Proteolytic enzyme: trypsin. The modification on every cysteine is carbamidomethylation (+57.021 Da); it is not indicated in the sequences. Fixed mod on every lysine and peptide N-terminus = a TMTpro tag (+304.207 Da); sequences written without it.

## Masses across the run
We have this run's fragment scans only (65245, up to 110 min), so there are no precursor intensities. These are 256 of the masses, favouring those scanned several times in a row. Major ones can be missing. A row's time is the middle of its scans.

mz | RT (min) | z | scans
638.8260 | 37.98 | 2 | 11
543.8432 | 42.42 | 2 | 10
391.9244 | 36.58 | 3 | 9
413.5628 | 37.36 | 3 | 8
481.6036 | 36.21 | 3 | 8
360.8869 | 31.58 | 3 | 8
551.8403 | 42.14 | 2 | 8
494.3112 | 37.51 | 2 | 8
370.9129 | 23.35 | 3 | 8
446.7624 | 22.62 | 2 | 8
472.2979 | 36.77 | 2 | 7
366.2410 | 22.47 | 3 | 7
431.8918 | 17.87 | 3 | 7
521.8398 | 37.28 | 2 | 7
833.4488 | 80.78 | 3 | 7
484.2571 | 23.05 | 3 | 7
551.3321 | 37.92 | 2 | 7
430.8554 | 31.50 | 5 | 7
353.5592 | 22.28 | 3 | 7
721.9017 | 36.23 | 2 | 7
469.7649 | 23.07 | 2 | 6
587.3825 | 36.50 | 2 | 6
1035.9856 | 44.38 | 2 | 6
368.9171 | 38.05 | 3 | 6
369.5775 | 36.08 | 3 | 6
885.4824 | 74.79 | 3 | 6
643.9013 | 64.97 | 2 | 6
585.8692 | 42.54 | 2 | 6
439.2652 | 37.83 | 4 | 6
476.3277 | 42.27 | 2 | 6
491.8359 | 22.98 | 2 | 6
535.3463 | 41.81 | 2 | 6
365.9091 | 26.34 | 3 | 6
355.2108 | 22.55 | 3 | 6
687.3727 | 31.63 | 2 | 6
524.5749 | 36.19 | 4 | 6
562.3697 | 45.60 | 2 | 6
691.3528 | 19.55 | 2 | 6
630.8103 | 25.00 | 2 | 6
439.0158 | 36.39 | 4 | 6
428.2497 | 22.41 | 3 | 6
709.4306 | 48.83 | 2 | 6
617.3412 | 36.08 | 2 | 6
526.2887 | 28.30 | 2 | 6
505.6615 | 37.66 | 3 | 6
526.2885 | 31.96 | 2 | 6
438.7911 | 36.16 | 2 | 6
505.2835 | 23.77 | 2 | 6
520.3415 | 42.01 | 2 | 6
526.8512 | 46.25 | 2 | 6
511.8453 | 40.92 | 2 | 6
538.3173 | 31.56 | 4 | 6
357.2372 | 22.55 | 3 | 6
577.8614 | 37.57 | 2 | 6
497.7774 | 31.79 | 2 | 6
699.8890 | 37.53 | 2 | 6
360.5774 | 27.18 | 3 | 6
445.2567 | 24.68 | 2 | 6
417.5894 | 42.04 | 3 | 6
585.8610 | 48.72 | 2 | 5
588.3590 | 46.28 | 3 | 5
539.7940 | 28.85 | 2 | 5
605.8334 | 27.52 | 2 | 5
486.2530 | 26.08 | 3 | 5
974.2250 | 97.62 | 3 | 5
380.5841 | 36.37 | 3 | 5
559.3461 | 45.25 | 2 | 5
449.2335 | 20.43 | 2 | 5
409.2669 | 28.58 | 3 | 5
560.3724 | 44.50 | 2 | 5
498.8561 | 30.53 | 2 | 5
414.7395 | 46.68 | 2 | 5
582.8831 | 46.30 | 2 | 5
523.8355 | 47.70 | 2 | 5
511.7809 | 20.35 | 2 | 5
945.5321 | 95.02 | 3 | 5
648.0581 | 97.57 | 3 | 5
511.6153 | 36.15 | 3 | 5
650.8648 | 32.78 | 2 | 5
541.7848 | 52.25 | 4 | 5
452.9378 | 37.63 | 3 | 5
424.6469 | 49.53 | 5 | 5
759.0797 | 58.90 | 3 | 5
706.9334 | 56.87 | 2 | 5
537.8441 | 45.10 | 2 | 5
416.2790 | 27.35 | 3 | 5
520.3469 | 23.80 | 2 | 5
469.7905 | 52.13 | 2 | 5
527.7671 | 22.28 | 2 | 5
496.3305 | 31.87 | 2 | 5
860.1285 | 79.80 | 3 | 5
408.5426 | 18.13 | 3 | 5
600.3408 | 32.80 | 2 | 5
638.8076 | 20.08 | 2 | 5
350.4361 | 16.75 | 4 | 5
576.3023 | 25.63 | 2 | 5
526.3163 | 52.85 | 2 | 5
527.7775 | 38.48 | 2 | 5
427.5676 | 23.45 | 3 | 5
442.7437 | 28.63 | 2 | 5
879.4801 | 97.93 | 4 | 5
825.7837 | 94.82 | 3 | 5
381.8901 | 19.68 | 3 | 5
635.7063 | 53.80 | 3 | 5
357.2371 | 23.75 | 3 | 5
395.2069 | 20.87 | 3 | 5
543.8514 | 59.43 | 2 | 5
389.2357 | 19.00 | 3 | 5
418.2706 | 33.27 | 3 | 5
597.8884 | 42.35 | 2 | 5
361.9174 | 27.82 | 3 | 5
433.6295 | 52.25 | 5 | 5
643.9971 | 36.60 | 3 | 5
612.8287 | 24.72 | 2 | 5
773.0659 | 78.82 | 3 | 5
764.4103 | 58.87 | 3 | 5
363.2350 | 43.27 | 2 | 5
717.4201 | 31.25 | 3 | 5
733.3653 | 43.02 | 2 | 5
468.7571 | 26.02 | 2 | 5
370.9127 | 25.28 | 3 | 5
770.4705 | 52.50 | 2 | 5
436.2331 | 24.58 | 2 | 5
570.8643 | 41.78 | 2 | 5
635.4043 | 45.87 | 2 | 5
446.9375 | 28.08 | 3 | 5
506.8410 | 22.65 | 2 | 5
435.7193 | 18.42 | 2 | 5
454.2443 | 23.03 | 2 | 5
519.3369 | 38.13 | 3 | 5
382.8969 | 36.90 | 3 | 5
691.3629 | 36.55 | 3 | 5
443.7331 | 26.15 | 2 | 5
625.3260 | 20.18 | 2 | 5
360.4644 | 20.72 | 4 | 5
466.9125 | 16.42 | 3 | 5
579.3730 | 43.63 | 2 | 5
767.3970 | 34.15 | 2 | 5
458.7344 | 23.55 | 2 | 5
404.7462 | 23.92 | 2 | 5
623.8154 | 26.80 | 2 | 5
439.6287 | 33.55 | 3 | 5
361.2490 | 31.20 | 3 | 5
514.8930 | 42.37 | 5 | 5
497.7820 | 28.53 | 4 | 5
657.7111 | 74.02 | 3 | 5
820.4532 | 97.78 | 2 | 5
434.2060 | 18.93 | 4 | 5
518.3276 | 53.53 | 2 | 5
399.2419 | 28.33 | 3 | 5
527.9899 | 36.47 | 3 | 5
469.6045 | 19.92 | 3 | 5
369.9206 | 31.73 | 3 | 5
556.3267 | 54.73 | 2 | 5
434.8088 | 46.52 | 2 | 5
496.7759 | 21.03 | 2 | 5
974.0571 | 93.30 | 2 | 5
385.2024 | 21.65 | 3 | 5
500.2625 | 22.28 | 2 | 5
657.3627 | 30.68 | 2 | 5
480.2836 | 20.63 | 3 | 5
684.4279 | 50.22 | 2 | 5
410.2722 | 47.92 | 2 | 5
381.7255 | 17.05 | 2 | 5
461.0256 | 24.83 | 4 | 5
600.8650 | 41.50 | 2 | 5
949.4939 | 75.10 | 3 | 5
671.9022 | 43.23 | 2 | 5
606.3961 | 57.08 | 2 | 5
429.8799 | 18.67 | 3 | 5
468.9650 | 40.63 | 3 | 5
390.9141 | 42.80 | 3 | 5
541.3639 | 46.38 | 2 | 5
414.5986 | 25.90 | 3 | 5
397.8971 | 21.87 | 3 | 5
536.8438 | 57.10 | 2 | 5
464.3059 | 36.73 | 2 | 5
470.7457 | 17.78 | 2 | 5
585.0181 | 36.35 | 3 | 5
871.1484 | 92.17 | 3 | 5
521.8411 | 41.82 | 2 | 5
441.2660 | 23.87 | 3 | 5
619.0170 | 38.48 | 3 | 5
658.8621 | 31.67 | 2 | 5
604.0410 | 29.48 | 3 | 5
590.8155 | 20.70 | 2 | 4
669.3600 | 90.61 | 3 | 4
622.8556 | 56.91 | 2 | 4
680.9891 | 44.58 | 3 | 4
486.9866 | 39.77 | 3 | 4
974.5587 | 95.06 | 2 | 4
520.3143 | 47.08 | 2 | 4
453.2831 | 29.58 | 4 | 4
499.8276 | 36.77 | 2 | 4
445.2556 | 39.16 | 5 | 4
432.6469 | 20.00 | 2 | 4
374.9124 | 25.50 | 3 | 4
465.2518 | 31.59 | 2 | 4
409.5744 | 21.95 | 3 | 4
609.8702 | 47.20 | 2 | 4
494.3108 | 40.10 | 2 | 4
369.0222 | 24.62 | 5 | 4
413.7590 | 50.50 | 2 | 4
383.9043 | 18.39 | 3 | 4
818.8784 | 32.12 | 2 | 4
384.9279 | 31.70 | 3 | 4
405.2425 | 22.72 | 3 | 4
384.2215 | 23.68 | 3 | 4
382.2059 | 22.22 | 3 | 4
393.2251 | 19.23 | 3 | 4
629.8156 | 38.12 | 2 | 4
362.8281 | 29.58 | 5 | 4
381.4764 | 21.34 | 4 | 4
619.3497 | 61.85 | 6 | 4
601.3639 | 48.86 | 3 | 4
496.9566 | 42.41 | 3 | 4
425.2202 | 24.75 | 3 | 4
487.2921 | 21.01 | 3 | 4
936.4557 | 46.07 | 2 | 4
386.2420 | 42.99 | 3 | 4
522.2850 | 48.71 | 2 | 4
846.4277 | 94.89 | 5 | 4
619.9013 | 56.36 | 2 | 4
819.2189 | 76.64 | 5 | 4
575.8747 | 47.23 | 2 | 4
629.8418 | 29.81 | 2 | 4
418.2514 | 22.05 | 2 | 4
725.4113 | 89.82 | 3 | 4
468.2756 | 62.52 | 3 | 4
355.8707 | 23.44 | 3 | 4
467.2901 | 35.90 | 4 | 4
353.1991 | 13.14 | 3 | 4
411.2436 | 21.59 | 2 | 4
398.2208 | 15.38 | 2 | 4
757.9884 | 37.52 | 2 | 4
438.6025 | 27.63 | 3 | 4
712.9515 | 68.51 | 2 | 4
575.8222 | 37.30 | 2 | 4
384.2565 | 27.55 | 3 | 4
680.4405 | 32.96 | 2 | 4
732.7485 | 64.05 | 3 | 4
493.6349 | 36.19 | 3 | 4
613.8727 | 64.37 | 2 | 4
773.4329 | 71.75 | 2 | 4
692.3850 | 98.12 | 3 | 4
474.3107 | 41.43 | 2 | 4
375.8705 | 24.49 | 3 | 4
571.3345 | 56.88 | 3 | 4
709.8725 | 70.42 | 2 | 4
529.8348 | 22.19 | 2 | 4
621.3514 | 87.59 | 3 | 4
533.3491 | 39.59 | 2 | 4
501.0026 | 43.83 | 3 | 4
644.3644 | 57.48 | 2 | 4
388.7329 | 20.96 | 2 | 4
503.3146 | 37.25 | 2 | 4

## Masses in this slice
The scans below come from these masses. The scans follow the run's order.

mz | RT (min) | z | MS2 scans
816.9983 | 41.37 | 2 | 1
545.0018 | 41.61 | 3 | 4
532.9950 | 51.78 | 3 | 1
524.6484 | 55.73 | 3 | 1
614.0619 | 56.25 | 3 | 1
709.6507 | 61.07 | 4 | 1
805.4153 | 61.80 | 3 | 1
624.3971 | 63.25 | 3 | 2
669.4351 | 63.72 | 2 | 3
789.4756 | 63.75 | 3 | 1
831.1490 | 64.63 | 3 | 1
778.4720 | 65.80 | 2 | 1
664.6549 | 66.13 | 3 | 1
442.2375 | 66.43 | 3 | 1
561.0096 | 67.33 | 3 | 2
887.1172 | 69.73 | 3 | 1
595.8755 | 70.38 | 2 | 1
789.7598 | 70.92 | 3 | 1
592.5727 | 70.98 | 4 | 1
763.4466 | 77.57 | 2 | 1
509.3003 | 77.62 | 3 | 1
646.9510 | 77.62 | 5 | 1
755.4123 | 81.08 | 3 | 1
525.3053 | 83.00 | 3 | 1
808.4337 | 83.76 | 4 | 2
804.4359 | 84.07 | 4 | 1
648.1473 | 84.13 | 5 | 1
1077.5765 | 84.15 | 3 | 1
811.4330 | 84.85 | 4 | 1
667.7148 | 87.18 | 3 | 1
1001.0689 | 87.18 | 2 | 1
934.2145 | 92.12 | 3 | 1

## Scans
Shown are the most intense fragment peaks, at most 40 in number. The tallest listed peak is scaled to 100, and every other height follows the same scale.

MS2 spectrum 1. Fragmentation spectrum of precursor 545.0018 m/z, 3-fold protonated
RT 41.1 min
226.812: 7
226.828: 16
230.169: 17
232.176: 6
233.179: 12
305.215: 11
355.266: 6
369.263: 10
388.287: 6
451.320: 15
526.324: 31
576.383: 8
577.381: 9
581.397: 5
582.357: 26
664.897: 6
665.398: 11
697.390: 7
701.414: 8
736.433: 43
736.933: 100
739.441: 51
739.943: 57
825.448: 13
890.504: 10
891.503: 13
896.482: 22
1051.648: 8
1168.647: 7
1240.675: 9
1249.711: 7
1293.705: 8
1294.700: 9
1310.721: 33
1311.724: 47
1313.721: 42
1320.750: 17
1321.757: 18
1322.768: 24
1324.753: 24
Peptide call: KAGADMK [99%]
Marked peaks:
- 451.320: y1
- 582.357: y2
- 697.390: y3
- 825.448: y5
- 896.482: y6
- 369.263: b1²⁺
- 1051.648: b5
- 526.324: b5²⁺
- 305.215: cleaved tag

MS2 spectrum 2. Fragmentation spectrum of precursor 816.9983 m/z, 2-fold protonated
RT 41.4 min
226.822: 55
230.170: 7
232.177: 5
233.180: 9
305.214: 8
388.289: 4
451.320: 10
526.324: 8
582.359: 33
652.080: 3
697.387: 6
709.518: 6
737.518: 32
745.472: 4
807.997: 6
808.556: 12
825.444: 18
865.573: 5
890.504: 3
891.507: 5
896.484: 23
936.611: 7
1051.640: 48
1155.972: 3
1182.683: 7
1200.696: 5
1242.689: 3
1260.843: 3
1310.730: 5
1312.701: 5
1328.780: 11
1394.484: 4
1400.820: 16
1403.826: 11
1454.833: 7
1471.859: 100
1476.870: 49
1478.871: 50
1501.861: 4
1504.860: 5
Same neutral mass as scan 1, in a different charge state and at about the same time. Recurring here: that scan's b5, b5²⁺, y1, y2, y3, y5 and y6.
Peptide call: KAGADMK [99%]
Marked peaks:
- 451.320: y1
- 582.359: y2
- 697.387: y3
- 825.444: y5
- 896.484: y6
- 737.518: b1
- 808.556: b2
- 865.573: b3
- 936.611: b4
- 1051.640: b5
- 526.324: b5²⁺
- 1182.683: b6
- 709.518: a1
- 807.997: prec-H2O²⁺
- 305.214: cleaved tag

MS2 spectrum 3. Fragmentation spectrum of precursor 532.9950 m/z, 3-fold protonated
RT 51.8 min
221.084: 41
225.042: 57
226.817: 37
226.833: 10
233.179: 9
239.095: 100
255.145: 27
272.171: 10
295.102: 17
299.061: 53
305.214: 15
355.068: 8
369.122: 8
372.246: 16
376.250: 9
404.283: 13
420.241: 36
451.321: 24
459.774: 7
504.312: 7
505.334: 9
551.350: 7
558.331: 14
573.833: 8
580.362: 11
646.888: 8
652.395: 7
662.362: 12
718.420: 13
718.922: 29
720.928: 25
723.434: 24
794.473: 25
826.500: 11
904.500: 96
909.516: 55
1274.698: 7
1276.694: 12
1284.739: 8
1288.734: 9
Peptide call: RNPVFVEK [75%]
Marked peaks:
- 451.321: y1
- 580.362: y2
- 826.500: y4
- 459.774: b5²⁺
- 573.833: b7²⁺
- 558.331: b2-NH3
- 305.214: cleaved tag

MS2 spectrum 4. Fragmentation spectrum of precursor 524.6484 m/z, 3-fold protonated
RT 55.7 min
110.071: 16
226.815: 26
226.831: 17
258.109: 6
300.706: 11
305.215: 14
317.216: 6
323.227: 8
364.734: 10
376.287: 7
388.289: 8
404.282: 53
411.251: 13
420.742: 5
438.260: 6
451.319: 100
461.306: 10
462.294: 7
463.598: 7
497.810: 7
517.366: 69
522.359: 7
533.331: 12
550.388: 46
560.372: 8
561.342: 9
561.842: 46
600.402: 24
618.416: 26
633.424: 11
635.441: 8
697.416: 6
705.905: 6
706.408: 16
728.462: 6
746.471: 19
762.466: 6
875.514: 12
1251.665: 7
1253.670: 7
Peptide call: VLTQEM(+15.99)VK [99%]
Marked peaks:
- 451.319: y1
- 550.388: y2
- 404.282: b1
- 517.366: b2
- 618.416: b3
- 746.471: b4
- 875.514: b5
- 633.424: y3-CH4SO
- 762.466: y4-CH4SO
- 600.402: b3-H2O
- 728.462: b4-H2O
- 376.287: a1
- 258.109: internal-QE
- 305.215: cleaved tag

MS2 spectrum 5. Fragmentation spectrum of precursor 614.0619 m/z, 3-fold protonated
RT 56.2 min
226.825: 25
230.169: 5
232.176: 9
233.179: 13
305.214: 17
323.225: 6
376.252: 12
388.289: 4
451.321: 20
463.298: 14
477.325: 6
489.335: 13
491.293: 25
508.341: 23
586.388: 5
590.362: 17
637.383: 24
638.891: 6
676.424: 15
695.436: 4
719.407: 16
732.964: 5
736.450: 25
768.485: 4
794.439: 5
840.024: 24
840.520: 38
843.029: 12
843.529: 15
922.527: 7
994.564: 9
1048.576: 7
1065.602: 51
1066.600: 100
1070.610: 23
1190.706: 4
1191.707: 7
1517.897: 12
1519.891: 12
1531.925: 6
Peptide call: ALPKEEIK [90%]
Marked peaks:
- 451.321: y1
- 676.424: y6²⁺
- 732.964: y7²⁺
- 376.252: b1
- 489.335: b2
- 586.388: b3
- 638.891: b6²⁺
- 695.436: b7²⁺
- 305.214: cleaved tag

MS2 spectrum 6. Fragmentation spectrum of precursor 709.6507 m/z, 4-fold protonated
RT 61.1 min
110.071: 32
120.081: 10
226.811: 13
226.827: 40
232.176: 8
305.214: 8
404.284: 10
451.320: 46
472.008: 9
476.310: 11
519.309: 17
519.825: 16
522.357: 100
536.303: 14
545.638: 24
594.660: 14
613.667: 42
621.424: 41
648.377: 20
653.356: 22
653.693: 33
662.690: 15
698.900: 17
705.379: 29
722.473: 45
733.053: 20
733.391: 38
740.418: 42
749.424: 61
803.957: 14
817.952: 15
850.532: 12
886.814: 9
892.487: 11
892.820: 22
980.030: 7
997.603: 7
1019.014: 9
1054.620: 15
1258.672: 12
Peptide call: VDKSQETTHFGFQTVAK [99%]
Marked peaks:
- 451.320: y1
- 522.357: y2
- 621.424: y3
- 722.473: y4
- 850.532: y5
- 997.603: y6
- 1054.620: y7
- 404.284: b1
- 519.309: b2
- 476.310: b3²⁺
- 519.825: b4²⁺
- 648.377: b6²⁺
- 698.900: b7²⁺
- 749.424: b8²⁺
- 817.952: b9²⁺
- 545.638: b9³⁺
- 594.660: b10³⁺
- 613.667: b11³⁺
- 662.690: b12³⁺
- 705.379: b13³⁺
- 740.418: b8-H2O²⁺
- 110.071: immonium H
- 120.081: immonium F
- 305.214: cleaved tag

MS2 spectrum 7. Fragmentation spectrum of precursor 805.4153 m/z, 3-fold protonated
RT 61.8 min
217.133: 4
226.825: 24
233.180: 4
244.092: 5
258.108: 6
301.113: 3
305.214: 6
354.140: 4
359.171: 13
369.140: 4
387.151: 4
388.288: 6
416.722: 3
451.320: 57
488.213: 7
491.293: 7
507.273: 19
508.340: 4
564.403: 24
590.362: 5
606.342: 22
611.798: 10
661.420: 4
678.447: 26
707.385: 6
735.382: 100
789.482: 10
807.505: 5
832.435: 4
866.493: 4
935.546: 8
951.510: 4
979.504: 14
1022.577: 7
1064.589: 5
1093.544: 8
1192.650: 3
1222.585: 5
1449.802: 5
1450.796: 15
Peptide call: SDVEPFNEGAEEQNLK [99%]
Marked peaks:
- 451.320: y1
- 564.403: y2
- 678.447: y3
- 935.546: y5
- 1064.589: y6
- 1192.650: y8
- 507.273: b2
- 606.342: b3
- 735.382: b4
- 832.435: b5
- 979.504: b6
- 1093.544: b7
- 1222.585: b8
- 661.420: y3-NH3
- 789.482: y4-NH3
- 707.385: a4
- 951.510: a6
- 244.092: internal-NE
- 258.108: internal-EQ
- 301.113: internal-NEG
- 359.171: internal-PFN
- 369.140: internal-EEQ-H2O
- 387.151: internal-EEQ
- 488.213: internal-EPFN
- 305.214: cleaved tag

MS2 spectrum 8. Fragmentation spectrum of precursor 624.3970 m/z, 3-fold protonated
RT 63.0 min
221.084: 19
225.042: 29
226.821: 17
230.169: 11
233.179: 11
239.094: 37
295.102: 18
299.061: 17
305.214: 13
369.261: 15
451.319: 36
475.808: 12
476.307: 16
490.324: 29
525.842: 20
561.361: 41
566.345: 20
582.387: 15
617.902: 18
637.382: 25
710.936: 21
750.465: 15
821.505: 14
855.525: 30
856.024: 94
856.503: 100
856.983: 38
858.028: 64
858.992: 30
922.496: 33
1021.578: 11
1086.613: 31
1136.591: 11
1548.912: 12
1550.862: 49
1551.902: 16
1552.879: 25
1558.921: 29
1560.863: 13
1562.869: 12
Peptide call: KIEAALADK [99%]
Marked peaks:
- 451.319: y1
- 566.345: y2
- 637.382: y3
- 750.465: y4
- 821.505: y5
- 1021.578: y7
- 369.261: b1²⁺
- 490.324: b3²⁺
- 525.842: b4²⁺
- 561.361: b5²⁺
- 617.902: b6²⁺
- 710.936: b8²⁺
- 305.214: cleaved tag

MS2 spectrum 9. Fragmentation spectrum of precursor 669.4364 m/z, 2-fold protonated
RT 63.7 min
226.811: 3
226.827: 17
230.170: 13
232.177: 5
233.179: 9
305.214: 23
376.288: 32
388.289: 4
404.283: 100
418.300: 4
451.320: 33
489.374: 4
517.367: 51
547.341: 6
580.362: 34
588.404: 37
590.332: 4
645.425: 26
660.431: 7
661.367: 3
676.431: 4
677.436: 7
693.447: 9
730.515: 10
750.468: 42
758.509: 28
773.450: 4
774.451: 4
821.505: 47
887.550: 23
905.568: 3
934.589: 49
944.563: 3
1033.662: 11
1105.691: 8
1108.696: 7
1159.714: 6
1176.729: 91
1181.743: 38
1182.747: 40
Peptide call: VIAGIEK [50%]; alternatively VLAGIEK [50%]
These differ only by I and L, which have the same mass.
Marked peaks for the leading candidate:
- 451.320: y1
- 580.362: y2
- 693.447: y3
- 750.468: y4
- 821.505: y5
- 934.589: y6
- 404.283: b1
- 517.367: b2
- 588.404: b3
- 645.425: b4
- 758.509: b5
- 887.550: b6
- 376.288: a1
- 489.374: a2
- 730.515: a5
- 660.431: prec-H2O²⁺
- 305.214: cleaved tag

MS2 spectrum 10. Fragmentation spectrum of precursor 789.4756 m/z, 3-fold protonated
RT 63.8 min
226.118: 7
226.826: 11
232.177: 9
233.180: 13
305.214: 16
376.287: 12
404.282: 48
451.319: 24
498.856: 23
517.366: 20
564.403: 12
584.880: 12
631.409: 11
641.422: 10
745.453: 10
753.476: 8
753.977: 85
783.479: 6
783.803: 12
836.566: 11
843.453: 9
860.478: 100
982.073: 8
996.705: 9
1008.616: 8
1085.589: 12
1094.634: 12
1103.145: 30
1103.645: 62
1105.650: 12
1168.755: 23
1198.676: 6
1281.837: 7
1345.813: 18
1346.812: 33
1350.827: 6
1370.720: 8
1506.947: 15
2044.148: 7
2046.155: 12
Peptide call: VINNDPQIGDKLK [99%]
Marked peaks:
- 451.319: y1
- 564.403: y2
- 996.705: y3
- 498.856: y3²⁺
- 1168.755: y5
- 584.880: y5²⁺
- 1281.837: y6
- 641.422: y6²⁺
- 1506.947: y8
- 753.977: y8²⁺
- 982.073: y12²⁺
- 404.282: b1
- 517.366: b2
- 631.409: b3
- 745.453: b4
- 860.478: b5
- 1085.589: b7
- 1198.676: b8
- 1370.720: b10
- 843.453: b5-NH3
- 376.287: a1
- 783.479: prec-H2O³⁺
- 783.803: prec-NH3³⁺
- 226.118: internal-PQ
- 305.214: cleaved tag

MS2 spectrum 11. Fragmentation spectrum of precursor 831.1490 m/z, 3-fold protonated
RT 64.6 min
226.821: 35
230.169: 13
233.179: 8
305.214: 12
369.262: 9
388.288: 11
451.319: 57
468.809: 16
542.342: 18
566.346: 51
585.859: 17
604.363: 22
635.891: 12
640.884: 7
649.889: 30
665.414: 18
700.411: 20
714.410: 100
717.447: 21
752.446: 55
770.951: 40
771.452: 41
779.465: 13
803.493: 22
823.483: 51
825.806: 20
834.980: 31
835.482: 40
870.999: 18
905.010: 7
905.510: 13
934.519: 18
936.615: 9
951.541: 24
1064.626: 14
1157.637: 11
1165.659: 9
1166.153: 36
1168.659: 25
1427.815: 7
Peptide call: KAQFSQELQASVDK [99%]
Marked peaks:
- 451.319: y1
- 566.346: y2
- 665.414: y3
- 752.446: y4
- 823.483: y5
- 951.541: y6
- 1064.626: y7
- 369.262: b1²⁺
- 936.615: b3
- 468.809: b3²⁺
- 542.342: b4²⁺
- 585.859: b5²⁺
- 649.889: b6²⁺
- 1427.815: b7
- 714.410: b7²⁺
- 770.951: b8²⁺
- 834.980: b9²⁺
- 934.519: y6-NH3
- 640.884: b6-H2O²⁺
- 905.010: b11-H2O²⁺
- 905.510: b11-NH3²⁺
- 305.214: cleaved tag
- 771.452: b8²⁺ 13C
- 835.482: b9²⁺ 13C

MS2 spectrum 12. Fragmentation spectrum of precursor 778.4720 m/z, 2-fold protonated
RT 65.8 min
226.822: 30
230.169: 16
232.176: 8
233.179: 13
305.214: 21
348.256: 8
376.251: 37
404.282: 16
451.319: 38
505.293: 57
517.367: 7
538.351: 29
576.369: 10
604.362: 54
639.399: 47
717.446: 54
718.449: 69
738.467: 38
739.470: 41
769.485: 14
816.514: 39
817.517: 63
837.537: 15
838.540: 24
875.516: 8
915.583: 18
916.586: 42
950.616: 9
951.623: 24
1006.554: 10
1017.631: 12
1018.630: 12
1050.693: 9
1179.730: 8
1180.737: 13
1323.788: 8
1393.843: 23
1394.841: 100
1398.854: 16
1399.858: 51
Relative to scan 4, the neutral mass is about 15.99 Da lighter. Shared peaks include scan 4's b1, b2, b5 and y1.
Peptide call: VLTQEMVK [90%]
Marked peaks:
- 451.319: y1
- 404.282: b1
- 517.367: b2
- 875.516: b5
- 1006.554: b6
- 305.214: cleaved tag
Probable co-eluting peptide: AEVLVVTSK, charge 2, m/z 777.49; its peaks: b2 505.293, y2 538.351, b3 604.362, y3 639.399, b4 717.446, y4 738.467, b5 816.514, y5 837.537, b6 915.583, y6 950.616

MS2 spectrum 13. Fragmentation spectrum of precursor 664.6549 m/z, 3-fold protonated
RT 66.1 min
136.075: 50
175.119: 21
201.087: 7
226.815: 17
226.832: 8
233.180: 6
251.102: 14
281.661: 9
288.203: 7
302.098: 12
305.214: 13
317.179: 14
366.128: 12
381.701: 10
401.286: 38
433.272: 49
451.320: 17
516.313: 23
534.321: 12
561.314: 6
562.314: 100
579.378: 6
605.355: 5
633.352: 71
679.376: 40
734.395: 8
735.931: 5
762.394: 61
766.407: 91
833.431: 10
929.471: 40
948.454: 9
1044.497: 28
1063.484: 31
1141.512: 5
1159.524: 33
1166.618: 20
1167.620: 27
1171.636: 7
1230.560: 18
Peptide call: QEAEADDYSYDLLR [99%]
Marked peaks:
- 175.119: y1
- 288.203: y2
- 401.286: y3
- 516.313: y4
- 679.376: y5
- 766.407: y6
- 929.471: y7
- 1044.497: y8
- 1159.524: y9
- 1230.560: y10
- 433.272: b1
- 562.314: b2
- 633.352: b3
- 762.394: b4
- 833.431: b5
- 948.454: b6
- 1063.484: b7
- 1141.512: y9-H2O
- 534.321: a2
- 605.355: a3
- 734.395: a4
- 201.087: internal-EA
- 251.102: internal-YS
- 302.098: internal-ADD
- 366.128: internal-DYS
- 136.075: immonium Y
- 305.214: cleaved tag

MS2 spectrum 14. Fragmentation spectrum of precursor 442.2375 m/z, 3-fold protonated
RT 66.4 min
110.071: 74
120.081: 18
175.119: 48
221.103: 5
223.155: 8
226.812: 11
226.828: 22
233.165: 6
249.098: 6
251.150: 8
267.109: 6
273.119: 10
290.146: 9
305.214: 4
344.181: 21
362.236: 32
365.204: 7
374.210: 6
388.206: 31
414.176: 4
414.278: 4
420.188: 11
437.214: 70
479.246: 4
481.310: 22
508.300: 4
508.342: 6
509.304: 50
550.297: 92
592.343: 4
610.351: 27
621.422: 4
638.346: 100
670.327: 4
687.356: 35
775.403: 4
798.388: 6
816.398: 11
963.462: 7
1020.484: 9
Peptide call: GFEHLFDR [99%]
Marked peaks:
- 175.119: y1
- 290.146: y2
- 437.214: y3
- 550.297: y4
- 687.356: y5
- 344.181: y5²⁺
- 816.398: y6
- 963.462: y7
- 362.236: b1
- 509.304: b2
- 638.346: b3
- 775.403: b4
- 388.206: b4²⁺
- 273.119: y2-NH3
- 420.188: y3-NH3
- 670.327: y5-NH3
- 798.388: y6-H2O
- 481.310: a2
- 610.351: a3
- 223.155: internal-HL-CO
- 249.098: internal-EH-H2O
- 251.150: internal-HL
- 267.109: internal-EH
- 414.176: internal-FEH
- 110.071: immonium H
- 120.081: immonium F
- 305.214: cleaved tag

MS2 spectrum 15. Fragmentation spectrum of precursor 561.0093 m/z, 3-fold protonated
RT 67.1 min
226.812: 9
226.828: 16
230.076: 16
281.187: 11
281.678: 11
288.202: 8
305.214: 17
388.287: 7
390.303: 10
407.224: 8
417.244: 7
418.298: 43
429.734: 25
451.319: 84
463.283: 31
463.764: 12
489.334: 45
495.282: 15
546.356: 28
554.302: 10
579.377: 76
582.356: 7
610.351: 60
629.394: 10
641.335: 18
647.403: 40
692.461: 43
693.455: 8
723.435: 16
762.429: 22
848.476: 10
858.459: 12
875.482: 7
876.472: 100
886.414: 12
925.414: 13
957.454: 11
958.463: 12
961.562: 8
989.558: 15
Peptide call: LAGTN(+0.98)NILQK [95%]
Marked peaks:
- 451.319: y1
- 579.377: y2
- 692.461: y3
- 418.298: b1
- 489.334: b2
- 546.356: b3
- 647.403: b4
- 762.429: b5
- 876.472: b6
- 989.558: b7
- 281.678: y2-NH3²⁺
- 629.394: b4-H2O
- 858.459: b6-H2O
- 390.303: a1
- 848.476: a6
- 961.562: a7
- 230.076: internal-N(+0.98)N
- 305.214: cleaved tag

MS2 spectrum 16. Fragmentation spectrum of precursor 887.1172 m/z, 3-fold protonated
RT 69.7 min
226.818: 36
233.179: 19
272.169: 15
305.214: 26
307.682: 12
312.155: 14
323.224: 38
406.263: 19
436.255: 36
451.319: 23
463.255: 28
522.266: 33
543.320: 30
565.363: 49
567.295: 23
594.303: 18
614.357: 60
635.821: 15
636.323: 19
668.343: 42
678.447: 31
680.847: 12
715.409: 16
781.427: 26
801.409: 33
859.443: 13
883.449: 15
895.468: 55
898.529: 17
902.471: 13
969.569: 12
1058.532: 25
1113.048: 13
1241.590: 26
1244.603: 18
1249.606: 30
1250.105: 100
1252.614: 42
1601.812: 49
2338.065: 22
Peptide call: MMTLNYPEEKYEYSPR [99%]
Marked peaks:
- 272.169: y2
- 522.266: y4
- 1601.812: y10
- 801.409: y10²⁺
- 436.255: b1
- 567.295: b2
- 668.343: b3
- 781.427: b4
- 895.468: b5
- 1058.532: b6
- 305.214: cleaved tag

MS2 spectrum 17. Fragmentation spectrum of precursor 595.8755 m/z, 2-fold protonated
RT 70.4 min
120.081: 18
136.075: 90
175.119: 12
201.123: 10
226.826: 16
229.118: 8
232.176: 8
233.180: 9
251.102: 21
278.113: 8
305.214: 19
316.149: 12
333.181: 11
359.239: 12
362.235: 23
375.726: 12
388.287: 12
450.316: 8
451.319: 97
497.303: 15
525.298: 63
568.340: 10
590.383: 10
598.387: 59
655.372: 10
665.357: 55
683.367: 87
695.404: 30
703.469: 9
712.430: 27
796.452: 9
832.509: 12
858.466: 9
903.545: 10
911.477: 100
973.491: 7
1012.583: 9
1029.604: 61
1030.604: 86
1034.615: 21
Peptide call: ALTLEALR [80%]; alternatively LATELALR [10%]
More than one sequence is compatible with the scan.
Marked peaks for the leading candidate:
- 175.119: y1
- 359.239: y3
- 590.383: b3
- 703.469: b4
- 832.509: b5
- 903.545: b6
- 305.214: cleaved tag

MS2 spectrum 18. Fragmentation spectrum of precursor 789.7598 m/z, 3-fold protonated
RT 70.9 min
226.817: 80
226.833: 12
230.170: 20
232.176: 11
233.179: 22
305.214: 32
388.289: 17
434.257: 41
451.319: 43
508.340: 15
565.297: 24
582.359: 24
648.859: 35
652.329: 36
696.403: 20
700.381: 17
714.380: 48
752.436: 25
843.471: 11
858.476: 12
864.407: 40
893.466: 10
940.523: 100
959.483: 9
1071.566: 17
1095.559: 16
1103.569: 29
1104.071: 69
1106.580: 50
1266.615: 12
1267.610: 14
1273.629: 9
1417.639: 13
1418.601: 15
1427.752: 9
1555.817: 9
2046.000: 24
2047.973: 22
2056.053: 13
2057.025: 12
Peptide call: EMSPDKMPFNMK [99%]
Marked peaks:
- 451.319: y1
- 582.359: y2
- 696.403: y3
- 843.471: y4
- 940.523: y5
- 1071.566: y6
- 752.436: y7²⁺
- 858.476: y9²⁺
- 434.257: b1
- 565.297: b2
- 652.329: b3
- 864.407: b5
- 648.859: b6²⁺
- 1427.752: b7
- 714.380: b7²⁺
- 893.466: b10²⁺
- 305.214: cleaved tag

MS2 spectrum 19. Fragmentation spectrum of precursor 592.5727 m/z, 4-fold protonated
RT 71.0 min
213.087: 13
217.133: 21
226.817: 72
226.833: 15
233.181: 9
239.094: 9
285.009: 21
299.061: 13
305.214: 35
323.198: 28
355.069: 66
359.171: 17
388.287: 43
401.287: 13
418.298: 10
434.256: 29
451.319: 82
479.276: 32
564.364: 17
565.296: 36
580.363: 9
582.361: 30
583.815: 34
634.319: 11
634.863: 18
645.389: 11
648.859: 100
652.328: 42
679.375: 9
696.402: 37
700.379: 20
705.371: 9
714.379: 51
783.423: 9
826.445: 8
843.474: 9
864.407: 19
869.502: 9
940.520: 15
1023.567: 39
Same neutral mass as scan 18, in a different charge state and at about the same time. Recurring here: scan 18's b5, b6²⁺, b7²⁺, y1, y2, y3, y4 and y5.
Peptide call: EMSPDKMPFNMK [99%]
Marked peaks:
- 451.319: y1
- 582.361: y2
- 696.402: y3
- 843.474: y4
- 940.520: y5
- 434.256: b1
- 565.296: b2
- 652.328: b3
- 864.407: b5
- 648.859: b6²⁺
- 714.379: b7²⁺
- 679.375: y3-NH3
- 826.445: y4-NH3
- 634.319: b3-H2O
- 705.371: b7-H2O²⁺
- 213.087: internal-PD
- 359.171: internal-PFN
- 645.389: internal-PDK
- 305.214: cleaved tag

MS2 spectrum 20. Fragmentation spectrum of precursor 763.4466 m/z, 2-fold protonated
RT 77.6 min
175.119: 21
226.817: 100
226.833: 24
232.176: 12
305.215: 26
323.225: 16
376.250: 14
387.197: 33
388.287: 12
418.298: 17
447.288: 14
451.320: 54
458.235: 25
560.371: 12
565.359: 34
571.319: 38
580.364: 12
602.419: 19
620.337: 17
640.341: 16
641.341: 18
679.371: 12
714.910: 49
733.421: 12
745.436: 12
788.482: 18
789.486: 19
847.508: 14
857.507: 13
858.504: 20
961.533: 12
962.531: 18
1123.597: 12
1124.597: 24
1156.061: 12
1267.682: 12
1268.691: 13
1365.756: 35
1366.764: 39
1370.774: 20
Peptide call: WEILDGGK [90%]
Marked peaks:
- 451.320: y1
- 565.359: y3
- 620.337: b2
- 733.421: b3
- 961.533: b5
- 305.215: cleaved tag

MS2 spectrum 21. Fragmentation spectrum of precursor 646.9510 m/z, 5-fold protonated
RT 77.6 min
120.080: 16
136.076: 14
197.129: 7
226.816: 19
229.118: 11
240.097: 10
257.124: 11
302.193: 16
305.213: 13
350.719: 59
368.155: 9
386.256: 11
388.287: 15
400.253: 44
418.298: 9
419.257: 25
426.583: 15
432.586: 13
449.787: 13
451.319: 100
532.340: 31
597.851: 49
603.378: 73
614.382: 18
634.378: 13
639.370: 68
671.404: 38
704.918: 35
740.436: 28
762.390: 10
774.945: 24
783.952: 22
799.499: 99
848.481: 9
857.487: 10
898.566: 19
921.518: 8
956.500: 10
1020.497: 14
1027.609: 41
Peptide call: NLDDKTIASFQQQLSDM(+15.99)GYK [99%]
Marked peaks:
- 451.319: y1
- 614.382: y2
- 671.404: y3
- 1020.497: y6
- 419.257: b1
- 532.340: b2
- 762.390: b4
- 597.851: b5²⁺
- 704.918: b7²⁺
- 740.436: b8²⁺
- 783.952: b9²⁺
- 857.487: b10²⁺
- 921.518: b11²⁺
- 956.500: y6-CH4SO
- 639.370: b6-H2O²⁺
- 774.945: b9-H2O²⁺
- 848.481: b10-H2O²⁺
- 229.118: internal-LD
- 257.124: internal-QQ
- 120.080: immonium F
- 136.076: immonium Y
- 305.213: cleaved tag

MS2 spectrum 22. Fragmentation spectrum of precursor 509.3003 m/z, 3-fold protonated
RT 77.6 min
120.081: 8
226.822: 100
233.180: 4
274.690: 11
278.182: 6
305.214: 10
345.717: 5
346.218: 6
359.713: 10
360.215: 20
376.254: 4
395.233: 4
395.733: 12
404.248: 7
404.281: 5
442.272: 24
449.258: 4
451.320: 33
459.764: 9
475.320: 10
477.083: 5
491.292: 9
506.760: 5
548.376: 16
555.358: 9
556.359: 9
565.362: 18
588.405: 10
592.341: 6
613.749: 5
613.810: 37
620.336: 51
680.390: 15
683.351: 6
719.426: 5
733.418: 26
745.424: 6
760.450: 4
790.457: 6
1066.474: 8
Same neutral mass as scan 20, in a different charge state and at about the same time. Recurring here: that scan's b2, b3, y1 and y3.
Peptide call: WEILDGGK [99%]
Marked peaks:
- 451.320: y1
- 565.362: y3
- 680.390: y4
- 491.292: b1
- 620.336: b2
- 733.418: b3
- 592.341: a2
- 305.214: cleaved tag

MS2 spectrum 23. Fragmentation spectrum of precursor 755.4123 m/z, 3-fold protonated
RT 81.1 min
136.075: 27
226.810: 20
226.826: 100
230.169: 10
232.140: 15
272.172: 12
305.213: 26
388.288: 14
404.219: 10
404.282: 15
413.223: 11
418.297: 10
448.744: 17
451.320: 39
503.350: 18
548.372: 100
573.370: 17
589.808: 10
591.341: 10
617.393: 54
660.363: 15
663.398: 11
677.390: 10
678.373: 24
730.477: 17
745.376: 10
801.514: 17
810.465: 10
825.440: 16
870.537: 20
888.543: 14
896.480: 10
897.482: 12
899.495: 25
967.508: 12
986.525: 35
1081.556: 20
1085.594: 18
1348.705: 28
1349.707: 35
Peptide call: SAGASFAANPLYFDPK [99%]
Marked peaks:
- 451.320: y1
- 548.372: y2
- 663.398: y3
- 810.465: y4
- 591.341: b4
- 678.373: b5
- 825.440: b6
- 896.480: b7
- 967.508: b8
- 1081.556: b9
- 660.363: b5-H2O
- 136.075: immonium Y
- 305.213: cleaved tag

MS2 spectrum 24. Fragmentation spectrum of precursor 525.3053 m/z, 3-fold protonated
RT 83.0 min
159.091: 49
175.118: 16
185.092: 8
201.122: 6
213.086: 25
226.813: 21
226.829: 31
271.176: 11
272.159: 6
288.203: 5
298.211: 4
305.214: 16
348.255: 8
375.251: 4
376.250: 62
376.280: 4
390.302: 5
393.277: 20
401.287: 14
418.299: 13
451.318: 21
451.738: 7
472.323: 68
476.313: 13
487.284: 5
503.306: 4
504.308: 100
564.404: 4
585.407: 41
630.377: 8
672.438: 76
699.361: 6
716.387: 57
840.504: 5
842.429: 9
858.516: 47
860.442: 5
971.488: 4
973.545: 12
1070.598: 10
Peptide call: AQPDWSIALLR [99%]
Marked peaks:
- 175.118: y1
- 288.203: y2
- 401.287: y3
- 472.323: y4
- 585.407: y5
- 672.438: y6
- 858.516: y7
- 973.545: y8
- 1070.598: y9
- 376.250: b1
- 504.308: b2
- 716.387: b4
- 271.176: y2-NH3
- 840.504: y7-H2O
- 699.361: b4-NH3
- 971.488: b6-H2O
- 348.255: a1
- 476.313: a2
- 185.092: internal-PD-CO
- 201.122: internal-SI
- 213.086: internal-PD
- 272.159: internal-SIA
- 298.211: internal-IAL
- 159.091: immonium W
- 305.214: cleaved tag

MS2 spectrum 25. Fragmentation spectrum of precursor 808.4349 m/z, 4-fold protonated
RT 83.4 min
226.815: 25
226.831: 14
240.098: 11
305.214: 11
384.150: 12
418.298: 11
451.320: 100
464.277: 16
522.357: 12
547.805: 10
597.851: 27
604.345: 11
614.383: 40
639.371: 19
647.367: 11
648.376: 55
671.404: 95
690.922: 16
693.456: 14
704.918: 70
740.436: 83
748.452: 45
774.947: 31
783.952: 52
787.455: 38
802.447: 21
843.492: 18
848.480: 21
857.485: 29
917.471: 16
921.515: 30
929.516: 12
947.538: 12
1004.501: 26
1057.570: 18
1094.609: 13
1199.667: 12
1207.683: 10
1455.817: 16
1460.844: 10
The same neutral mass as scan 21, in a different charge state, but 6 min later. Recurring here: that scan's b7²⁺, b8²⁺, b9²⁺, b10²⁺, b11²⁺, y1, y2 and y3.
Peptide call: NLDDKTIASFQQQLSDM(+15.99)GYK [99%]
Marked peaks:
- 451.320: y1
- 614.383: y2
- 671.404: y3
- 647.367: b3
- 597.851: b5²⁺
- 648.376: b6²⁺
- 704.918: b7²⁺
- 740.436: b8²⁺
- 783.952: b9²⁺
- 857.485: b10²⁺
- 921.515: b11²⁺
- 639.371: b6-H2O²⁺
- 774.947: b9-H2O²⁺
- 848.480: b10-H2O²⁺
- 305.214: cleaved tag

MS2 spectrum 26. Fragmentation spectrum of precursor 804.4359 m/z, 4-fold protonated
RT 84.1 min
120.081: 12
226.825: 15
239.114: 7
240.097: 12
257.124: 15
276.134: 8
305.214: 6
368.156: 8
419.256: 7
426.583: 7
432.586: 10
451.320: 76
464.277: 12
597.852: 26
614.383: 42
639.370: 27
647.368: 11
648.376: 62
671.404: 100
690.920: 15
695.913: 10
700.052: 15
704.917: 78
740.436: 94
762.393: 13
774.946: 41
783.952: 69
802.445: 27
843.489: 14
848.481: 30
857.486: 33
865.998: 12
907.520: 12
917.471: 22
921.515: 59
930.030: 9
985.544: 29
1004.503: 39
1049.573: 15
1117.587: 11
Relative to scan 25, the neutral mass is about 16.00 Da lighter. Shared peaks include scan 25's b7²⁺, b8²⁺, b9²⁺, b10²⁺, b11²⁺, y1, y2 and y3.
Peptide call: NLDDKTIASFQQQLSDMGYK [99%]
Marked peaks:
- 451.320: y1
- 614.383: y2
- 671.404: y3
- 802.445: y4
- 917.471: y5
- 1004.503: y6
- 1117.587: y7
- 419.256: b1
- 647.368: b3
- 762.393: b4
- 597.852: b5²⁺
- 648.376: b6²⁺
- 704.917: b7²⁺
- 740.436: b8²⁺
- 783.952: b9²⁺
- 857.486: b10²⁺
- 921.515: b11²⁺
- 985.544: b12²⁺
- 1049.573: b13²⁺
- 639.370: b6-H2O²⁺
- 695.913: b7-H2O²⁺
- 774.946: b9-H2O²⁺
- 848.481: b10-H2O²⁺
- 257.124: internal-QQ
- 276.134: internal-FQ
- 120.081: immonium F
- 305.214: cleaved tag

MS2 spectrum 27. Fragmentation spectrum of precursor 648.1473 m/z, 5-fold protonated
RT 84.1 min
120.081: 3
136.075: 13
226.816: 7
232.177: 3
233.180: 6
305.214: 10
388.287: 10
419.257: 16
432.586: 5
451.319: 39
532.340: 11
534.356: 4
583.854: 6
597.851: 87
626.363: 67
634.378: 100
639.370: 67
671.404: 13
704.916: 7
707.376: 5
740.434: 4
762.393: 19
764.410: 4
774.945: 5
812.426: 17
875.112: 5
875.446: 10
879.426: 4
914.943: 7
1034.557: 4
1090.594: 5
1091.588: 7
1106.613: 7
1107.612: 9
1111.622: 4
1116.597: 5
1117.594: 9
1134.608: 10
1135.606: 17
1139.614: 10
Peptide call: NLDDKTIASFQQQLSDMGYK and a sodium ion in place of a proton (+21.982 Da), position not fixed by the fragments [40%]
Marked peaks:
- 451.319: y1
- 671.404: y3
- 879.426: y12²⁺
- 914.943: y13²⁺
- 419.257: b1
- 532.340: b2
- 762.393: b4
- 597.851: b5²⁺
- 704.916: b7²⁺
- 740.434: b8²⁺
- 639.370: b6-H2O²⁺
- 774.945: b9-H2O²⁺
- 534.356: internal-KT
- 764.410: internal-DDKT
- 120.081: immonium F
- 136.075: immonium Y
- 305.214: cleaved tag

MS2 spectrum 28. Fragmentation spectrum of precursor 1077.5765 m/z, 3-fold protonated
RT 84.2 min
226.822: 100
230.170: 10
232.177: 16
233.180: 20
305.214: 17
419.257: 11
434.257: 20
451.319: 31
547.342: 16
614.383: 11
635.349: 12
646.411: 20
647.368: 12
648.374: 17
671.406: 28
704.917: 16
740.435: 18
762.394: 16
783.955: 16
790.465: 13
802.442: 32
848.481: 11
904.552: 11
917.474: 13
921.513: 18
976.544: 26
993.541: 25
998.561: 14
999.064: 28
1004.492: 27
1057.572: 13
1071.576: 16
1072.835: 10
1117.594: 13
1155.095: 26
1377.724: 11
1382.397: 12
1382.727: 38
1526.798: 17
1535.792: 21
Same neutral mass as scan 25, at another charge. Shared peaks include that scan's b6²⁺, b7²⁺, b8²⁺, b9²⁺, b11²⁺, y1, y2 and y3.
Peptide call: NLDDKTIASFQQQLSDM(+15.99)GYK [99%]
Marked peaks:
- 451.319: y1
- 614.383: y2
- 671.406: y3
- 419.257: b1
- 647.368: b3
- 762.394: b4
- 648.374: b6²⁺
- 704.917: b7²⁺
- 740.435: b8²⁺
- 783.955: b9²⁺
- 921.513: b11²⁺
- 848.481: b10-H2O²⁺
- 976.544: b12-H2O²⁺
- 1071.576: prec-H2O³⁺
- 305.214: cleaved tag

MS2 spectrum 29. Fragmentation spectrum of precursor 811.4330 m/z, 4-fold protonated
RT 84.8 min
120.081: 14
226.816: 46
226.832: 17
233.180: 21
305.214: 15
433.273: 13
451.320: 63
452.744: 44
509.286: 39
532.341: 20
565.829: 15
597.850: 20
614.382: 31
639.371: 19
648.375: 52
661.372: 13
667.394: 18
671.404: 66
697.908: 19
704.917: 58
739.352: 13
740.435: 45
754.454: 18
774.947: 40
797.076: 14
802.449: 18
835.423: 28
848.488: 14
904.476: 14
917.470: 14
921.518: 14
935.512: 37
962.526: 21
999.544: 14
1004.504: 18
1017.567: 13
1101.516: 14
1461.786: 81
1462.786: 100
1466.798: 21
Against scan 26, the neutral mass is about 27.99 Da heavier. Recurring here: that scan's b7²⁺, b8²⁺, y1, y2, y3, y4, y5 and y6. Moved by the same mass, divided by the ion's charge: scan 26's b11²⁺ to 935.512, b12²⁺ to 999.544.
Peptide call: NLDDKTIAS(+27.99)FQQQLSDMGYK [85%]
Marked peaks:
- 451.320: y1
- 614.382: y2
- 671.404: y3
- 802.449: y4
- 917.470: y5
- 1004.504: y6
- 532.341: b2
- 597.850: b5²⁺
- 648.375: b6²⁺
- 704.917: b7²⁺
- 740.435: b8²⁺
- 935.512: b11²⁺
- 999.544: b12²⁺
- 639.371: b6-H2O²⁺
- 120.081: immonium F
- 305.214: cleaved tag

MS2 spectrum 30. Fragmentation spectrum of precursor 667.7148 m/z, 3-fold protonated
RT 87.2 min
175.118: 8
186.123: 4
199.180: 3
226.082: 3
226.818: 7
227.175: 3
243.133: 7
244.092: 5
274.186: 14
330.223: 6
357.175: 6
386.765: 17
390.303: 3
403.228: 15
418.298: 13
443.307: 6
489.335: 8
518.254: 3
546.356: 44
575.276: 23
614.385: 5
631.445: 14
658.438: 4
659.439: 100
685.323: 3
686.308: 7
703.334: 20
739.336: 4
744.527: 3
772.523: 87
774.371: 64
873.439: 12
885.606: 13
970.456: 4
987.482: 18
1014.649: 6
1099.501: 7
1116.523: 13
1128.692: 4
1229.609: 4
Peptide call: IAGILLENVAQGDEVR [99%]
Marked peaks:
- 175.118: y1
- 274.186: y2
- 403.228: y3
- 518.254: y4
- 575.276: y5
- 703.334: y6
- 774.371: y7
- 873.439: y8
- 987.482: y9
- 1116.523: y10
- 1229.609: y11
- 418.298: b1
- 489.335: b2
- 546.356: b3
- 659.439: b4
- 772.523: b5
- 885.606: b6
- 1014.649: b7
- 1128.692: b8
- 685.323: y6-H2O
- 686.308: y6-NH3
- 970.456: y9-NH3
- 1099.501: y10-NH3
- 390.303: a1
- 631.445: a4
- 744.527: a5
- 199.180: internal-IL-CO
- 226.082: internal-EN-H2O
- 227.175: internal-IL
- 243.133: internal-LE
- 244.092: internal-EN
- 357.175: internal-LEN

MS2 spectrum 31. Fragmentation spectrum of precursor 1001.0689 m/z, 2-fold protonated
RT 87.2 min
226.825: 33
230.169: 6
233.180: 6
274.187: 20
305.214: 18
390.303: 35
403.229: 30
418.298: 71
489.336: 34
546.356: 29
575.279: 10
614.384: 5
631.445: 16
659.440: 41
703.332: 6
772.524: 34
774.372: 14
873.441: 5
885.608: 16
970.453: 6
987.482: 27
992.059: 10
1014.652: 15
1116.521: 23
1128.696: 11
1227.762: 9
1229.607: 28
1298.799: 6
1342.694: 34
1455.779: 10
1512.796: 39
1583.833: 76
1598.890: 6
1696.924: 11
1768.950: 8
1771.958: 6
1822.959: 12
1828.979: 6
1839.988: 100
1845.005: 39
The same neutral mass as scan 30, at another charge and at about the same time. Shared peaks include scan 30's y3, y5, y6, y7, y8, y9, y10 and y11.
Peptide call: IAGILLENVAQGDEVR [99%]
Marked peaks:
- 274.187: y2
- 403.229: y3
- 575.279: y5
- 703.332: y6
- 774.372: y7
- 873.441: y8
- 987.482: y9
- 1116.521: y10
- 1229.607: y11
- 1342.694: y12
- 1455.779: y13
- 1512.796: y14
- 1583.833: y15
- 418.298: b1
- 489.336: b2
- 546.356: b3
- 659.440: b4
- 772.524: b5
- 885.608: b6
- 1014.652: b7
- 1128.696: b8
- 1227.762: b9
- 1298.799: b10
- 1598.890: b13
- 970.453: y9-NH3
- 390.303: a1
- 631.445: a4
- 992.059: prec-H2O²⁺
- 305.214: cleaved tag

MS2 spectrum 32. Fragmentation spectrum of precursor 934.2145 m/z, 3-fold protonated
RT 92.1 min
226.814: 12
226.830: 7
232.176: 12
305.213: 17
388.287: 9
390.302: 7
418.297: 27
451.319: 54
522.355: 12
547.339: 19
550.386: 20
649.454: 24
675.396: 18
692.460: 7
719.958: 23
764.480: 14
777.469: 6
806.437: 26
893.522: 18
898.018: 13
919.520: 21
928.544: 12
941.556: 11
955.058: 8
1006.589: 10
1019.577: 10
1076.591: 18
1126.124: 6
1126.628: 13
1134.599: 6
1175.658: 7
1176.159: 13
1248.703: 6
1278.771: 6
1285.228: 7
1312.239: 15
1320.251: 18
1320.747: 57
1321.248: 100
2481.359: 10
Peptide call: LEQMISQIDKLEDVVK [99%]
Marked peaks:
- 451.319: y1
- 550.386: y2
- 649.454: y3
- 764.480: y4
- 893.522: y5
- 719.958: y7²⁺
- 777.469: y8²⁺
- 941.556: y11²⁺
- 418.297: b1
- 547.339: b2
- 675.396: b3
- 806.437: b4
- 919.520: b5
- 898.018: b10²⁺
- 1076.591: b13²⁺
- 1126.124: b14²⁺
- 1175.658: b15²⁺
- 390.302: a1
- 928.544: prec-NH3³⁺
- 305.213: cleaved tag
- 1126.628: b14²⁺ 13C
- 1176.159: b15²⁺ 13C

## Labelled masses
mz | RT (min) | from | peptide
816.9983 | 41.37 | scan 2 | KAGADMK
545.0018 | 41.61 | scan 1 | KAGADMK
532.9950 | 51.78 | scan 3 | RNPVFVEK (uncertain)
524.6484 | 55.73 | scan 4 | VLTQEM(+15.99)VK
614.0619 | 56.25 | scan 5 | ALPKEEIK
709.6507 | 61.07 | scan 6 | VDKSQETTHFGFQTVAK
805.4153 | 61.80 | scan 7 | SDVEPFNEGAEEQNLK
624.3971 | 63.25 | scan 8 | KIEAALADK
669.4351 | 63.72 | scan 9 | VIAGIEK (I or L uncertain)
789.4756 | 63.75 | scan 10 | VINNDPQIGDKLK
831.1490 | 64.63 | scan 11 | KAQFSQELQASVDK
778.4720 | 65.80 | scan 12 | VLTQEMVK
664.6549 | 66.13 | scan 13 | QEAEADDYSYDLLR
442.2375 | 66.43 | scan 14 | GFEHLFDR
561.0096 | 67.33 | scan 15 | LAGTN(+0.98)NILQK
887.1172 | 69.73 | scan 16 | MMTLNYPEEKYEYSPR
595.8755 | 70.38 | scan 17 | ALTLEALR (uncertain)
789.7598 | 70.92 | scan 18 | EMSPDKMPFNMK
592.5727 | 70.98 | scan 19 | EMSPDKMPFNMK
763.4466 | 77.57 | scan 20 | WEILDGGK
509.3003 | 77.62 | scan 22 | WEILDGGK
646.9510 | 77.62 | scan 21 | NLDDKTIASFQQQLSDM(+15.99)GYK
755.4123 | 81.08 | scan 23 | SAGASFAANPLYFDPK
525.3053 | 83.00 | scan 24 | AQPDWSIALLR
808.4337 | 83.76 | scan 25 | NLDDKTIASFQQQLSDM(+15.99)GYK
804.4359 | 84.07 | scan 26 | NLDDKTIASFQQQLSDMGYK
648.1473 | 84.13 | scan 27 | NLDDKTIASFQQQLSDMGYK plus a sodium ion in place of a proton (+21.982 Da), site not determined (only a guess)
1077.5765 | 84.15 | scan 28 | NLDDKTIASFQQQLSDM(+15.99)GYK
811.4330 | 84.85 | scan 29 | NLDDKTIAS(+27.99)FQQQLSDMGYK
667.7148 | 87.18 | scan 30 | IAGILLENVAQGDEVR
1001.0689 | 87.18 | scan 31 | IAGILLENVAQGDEVR
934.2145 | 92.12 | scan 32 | LEQMISQIDKLEDVVK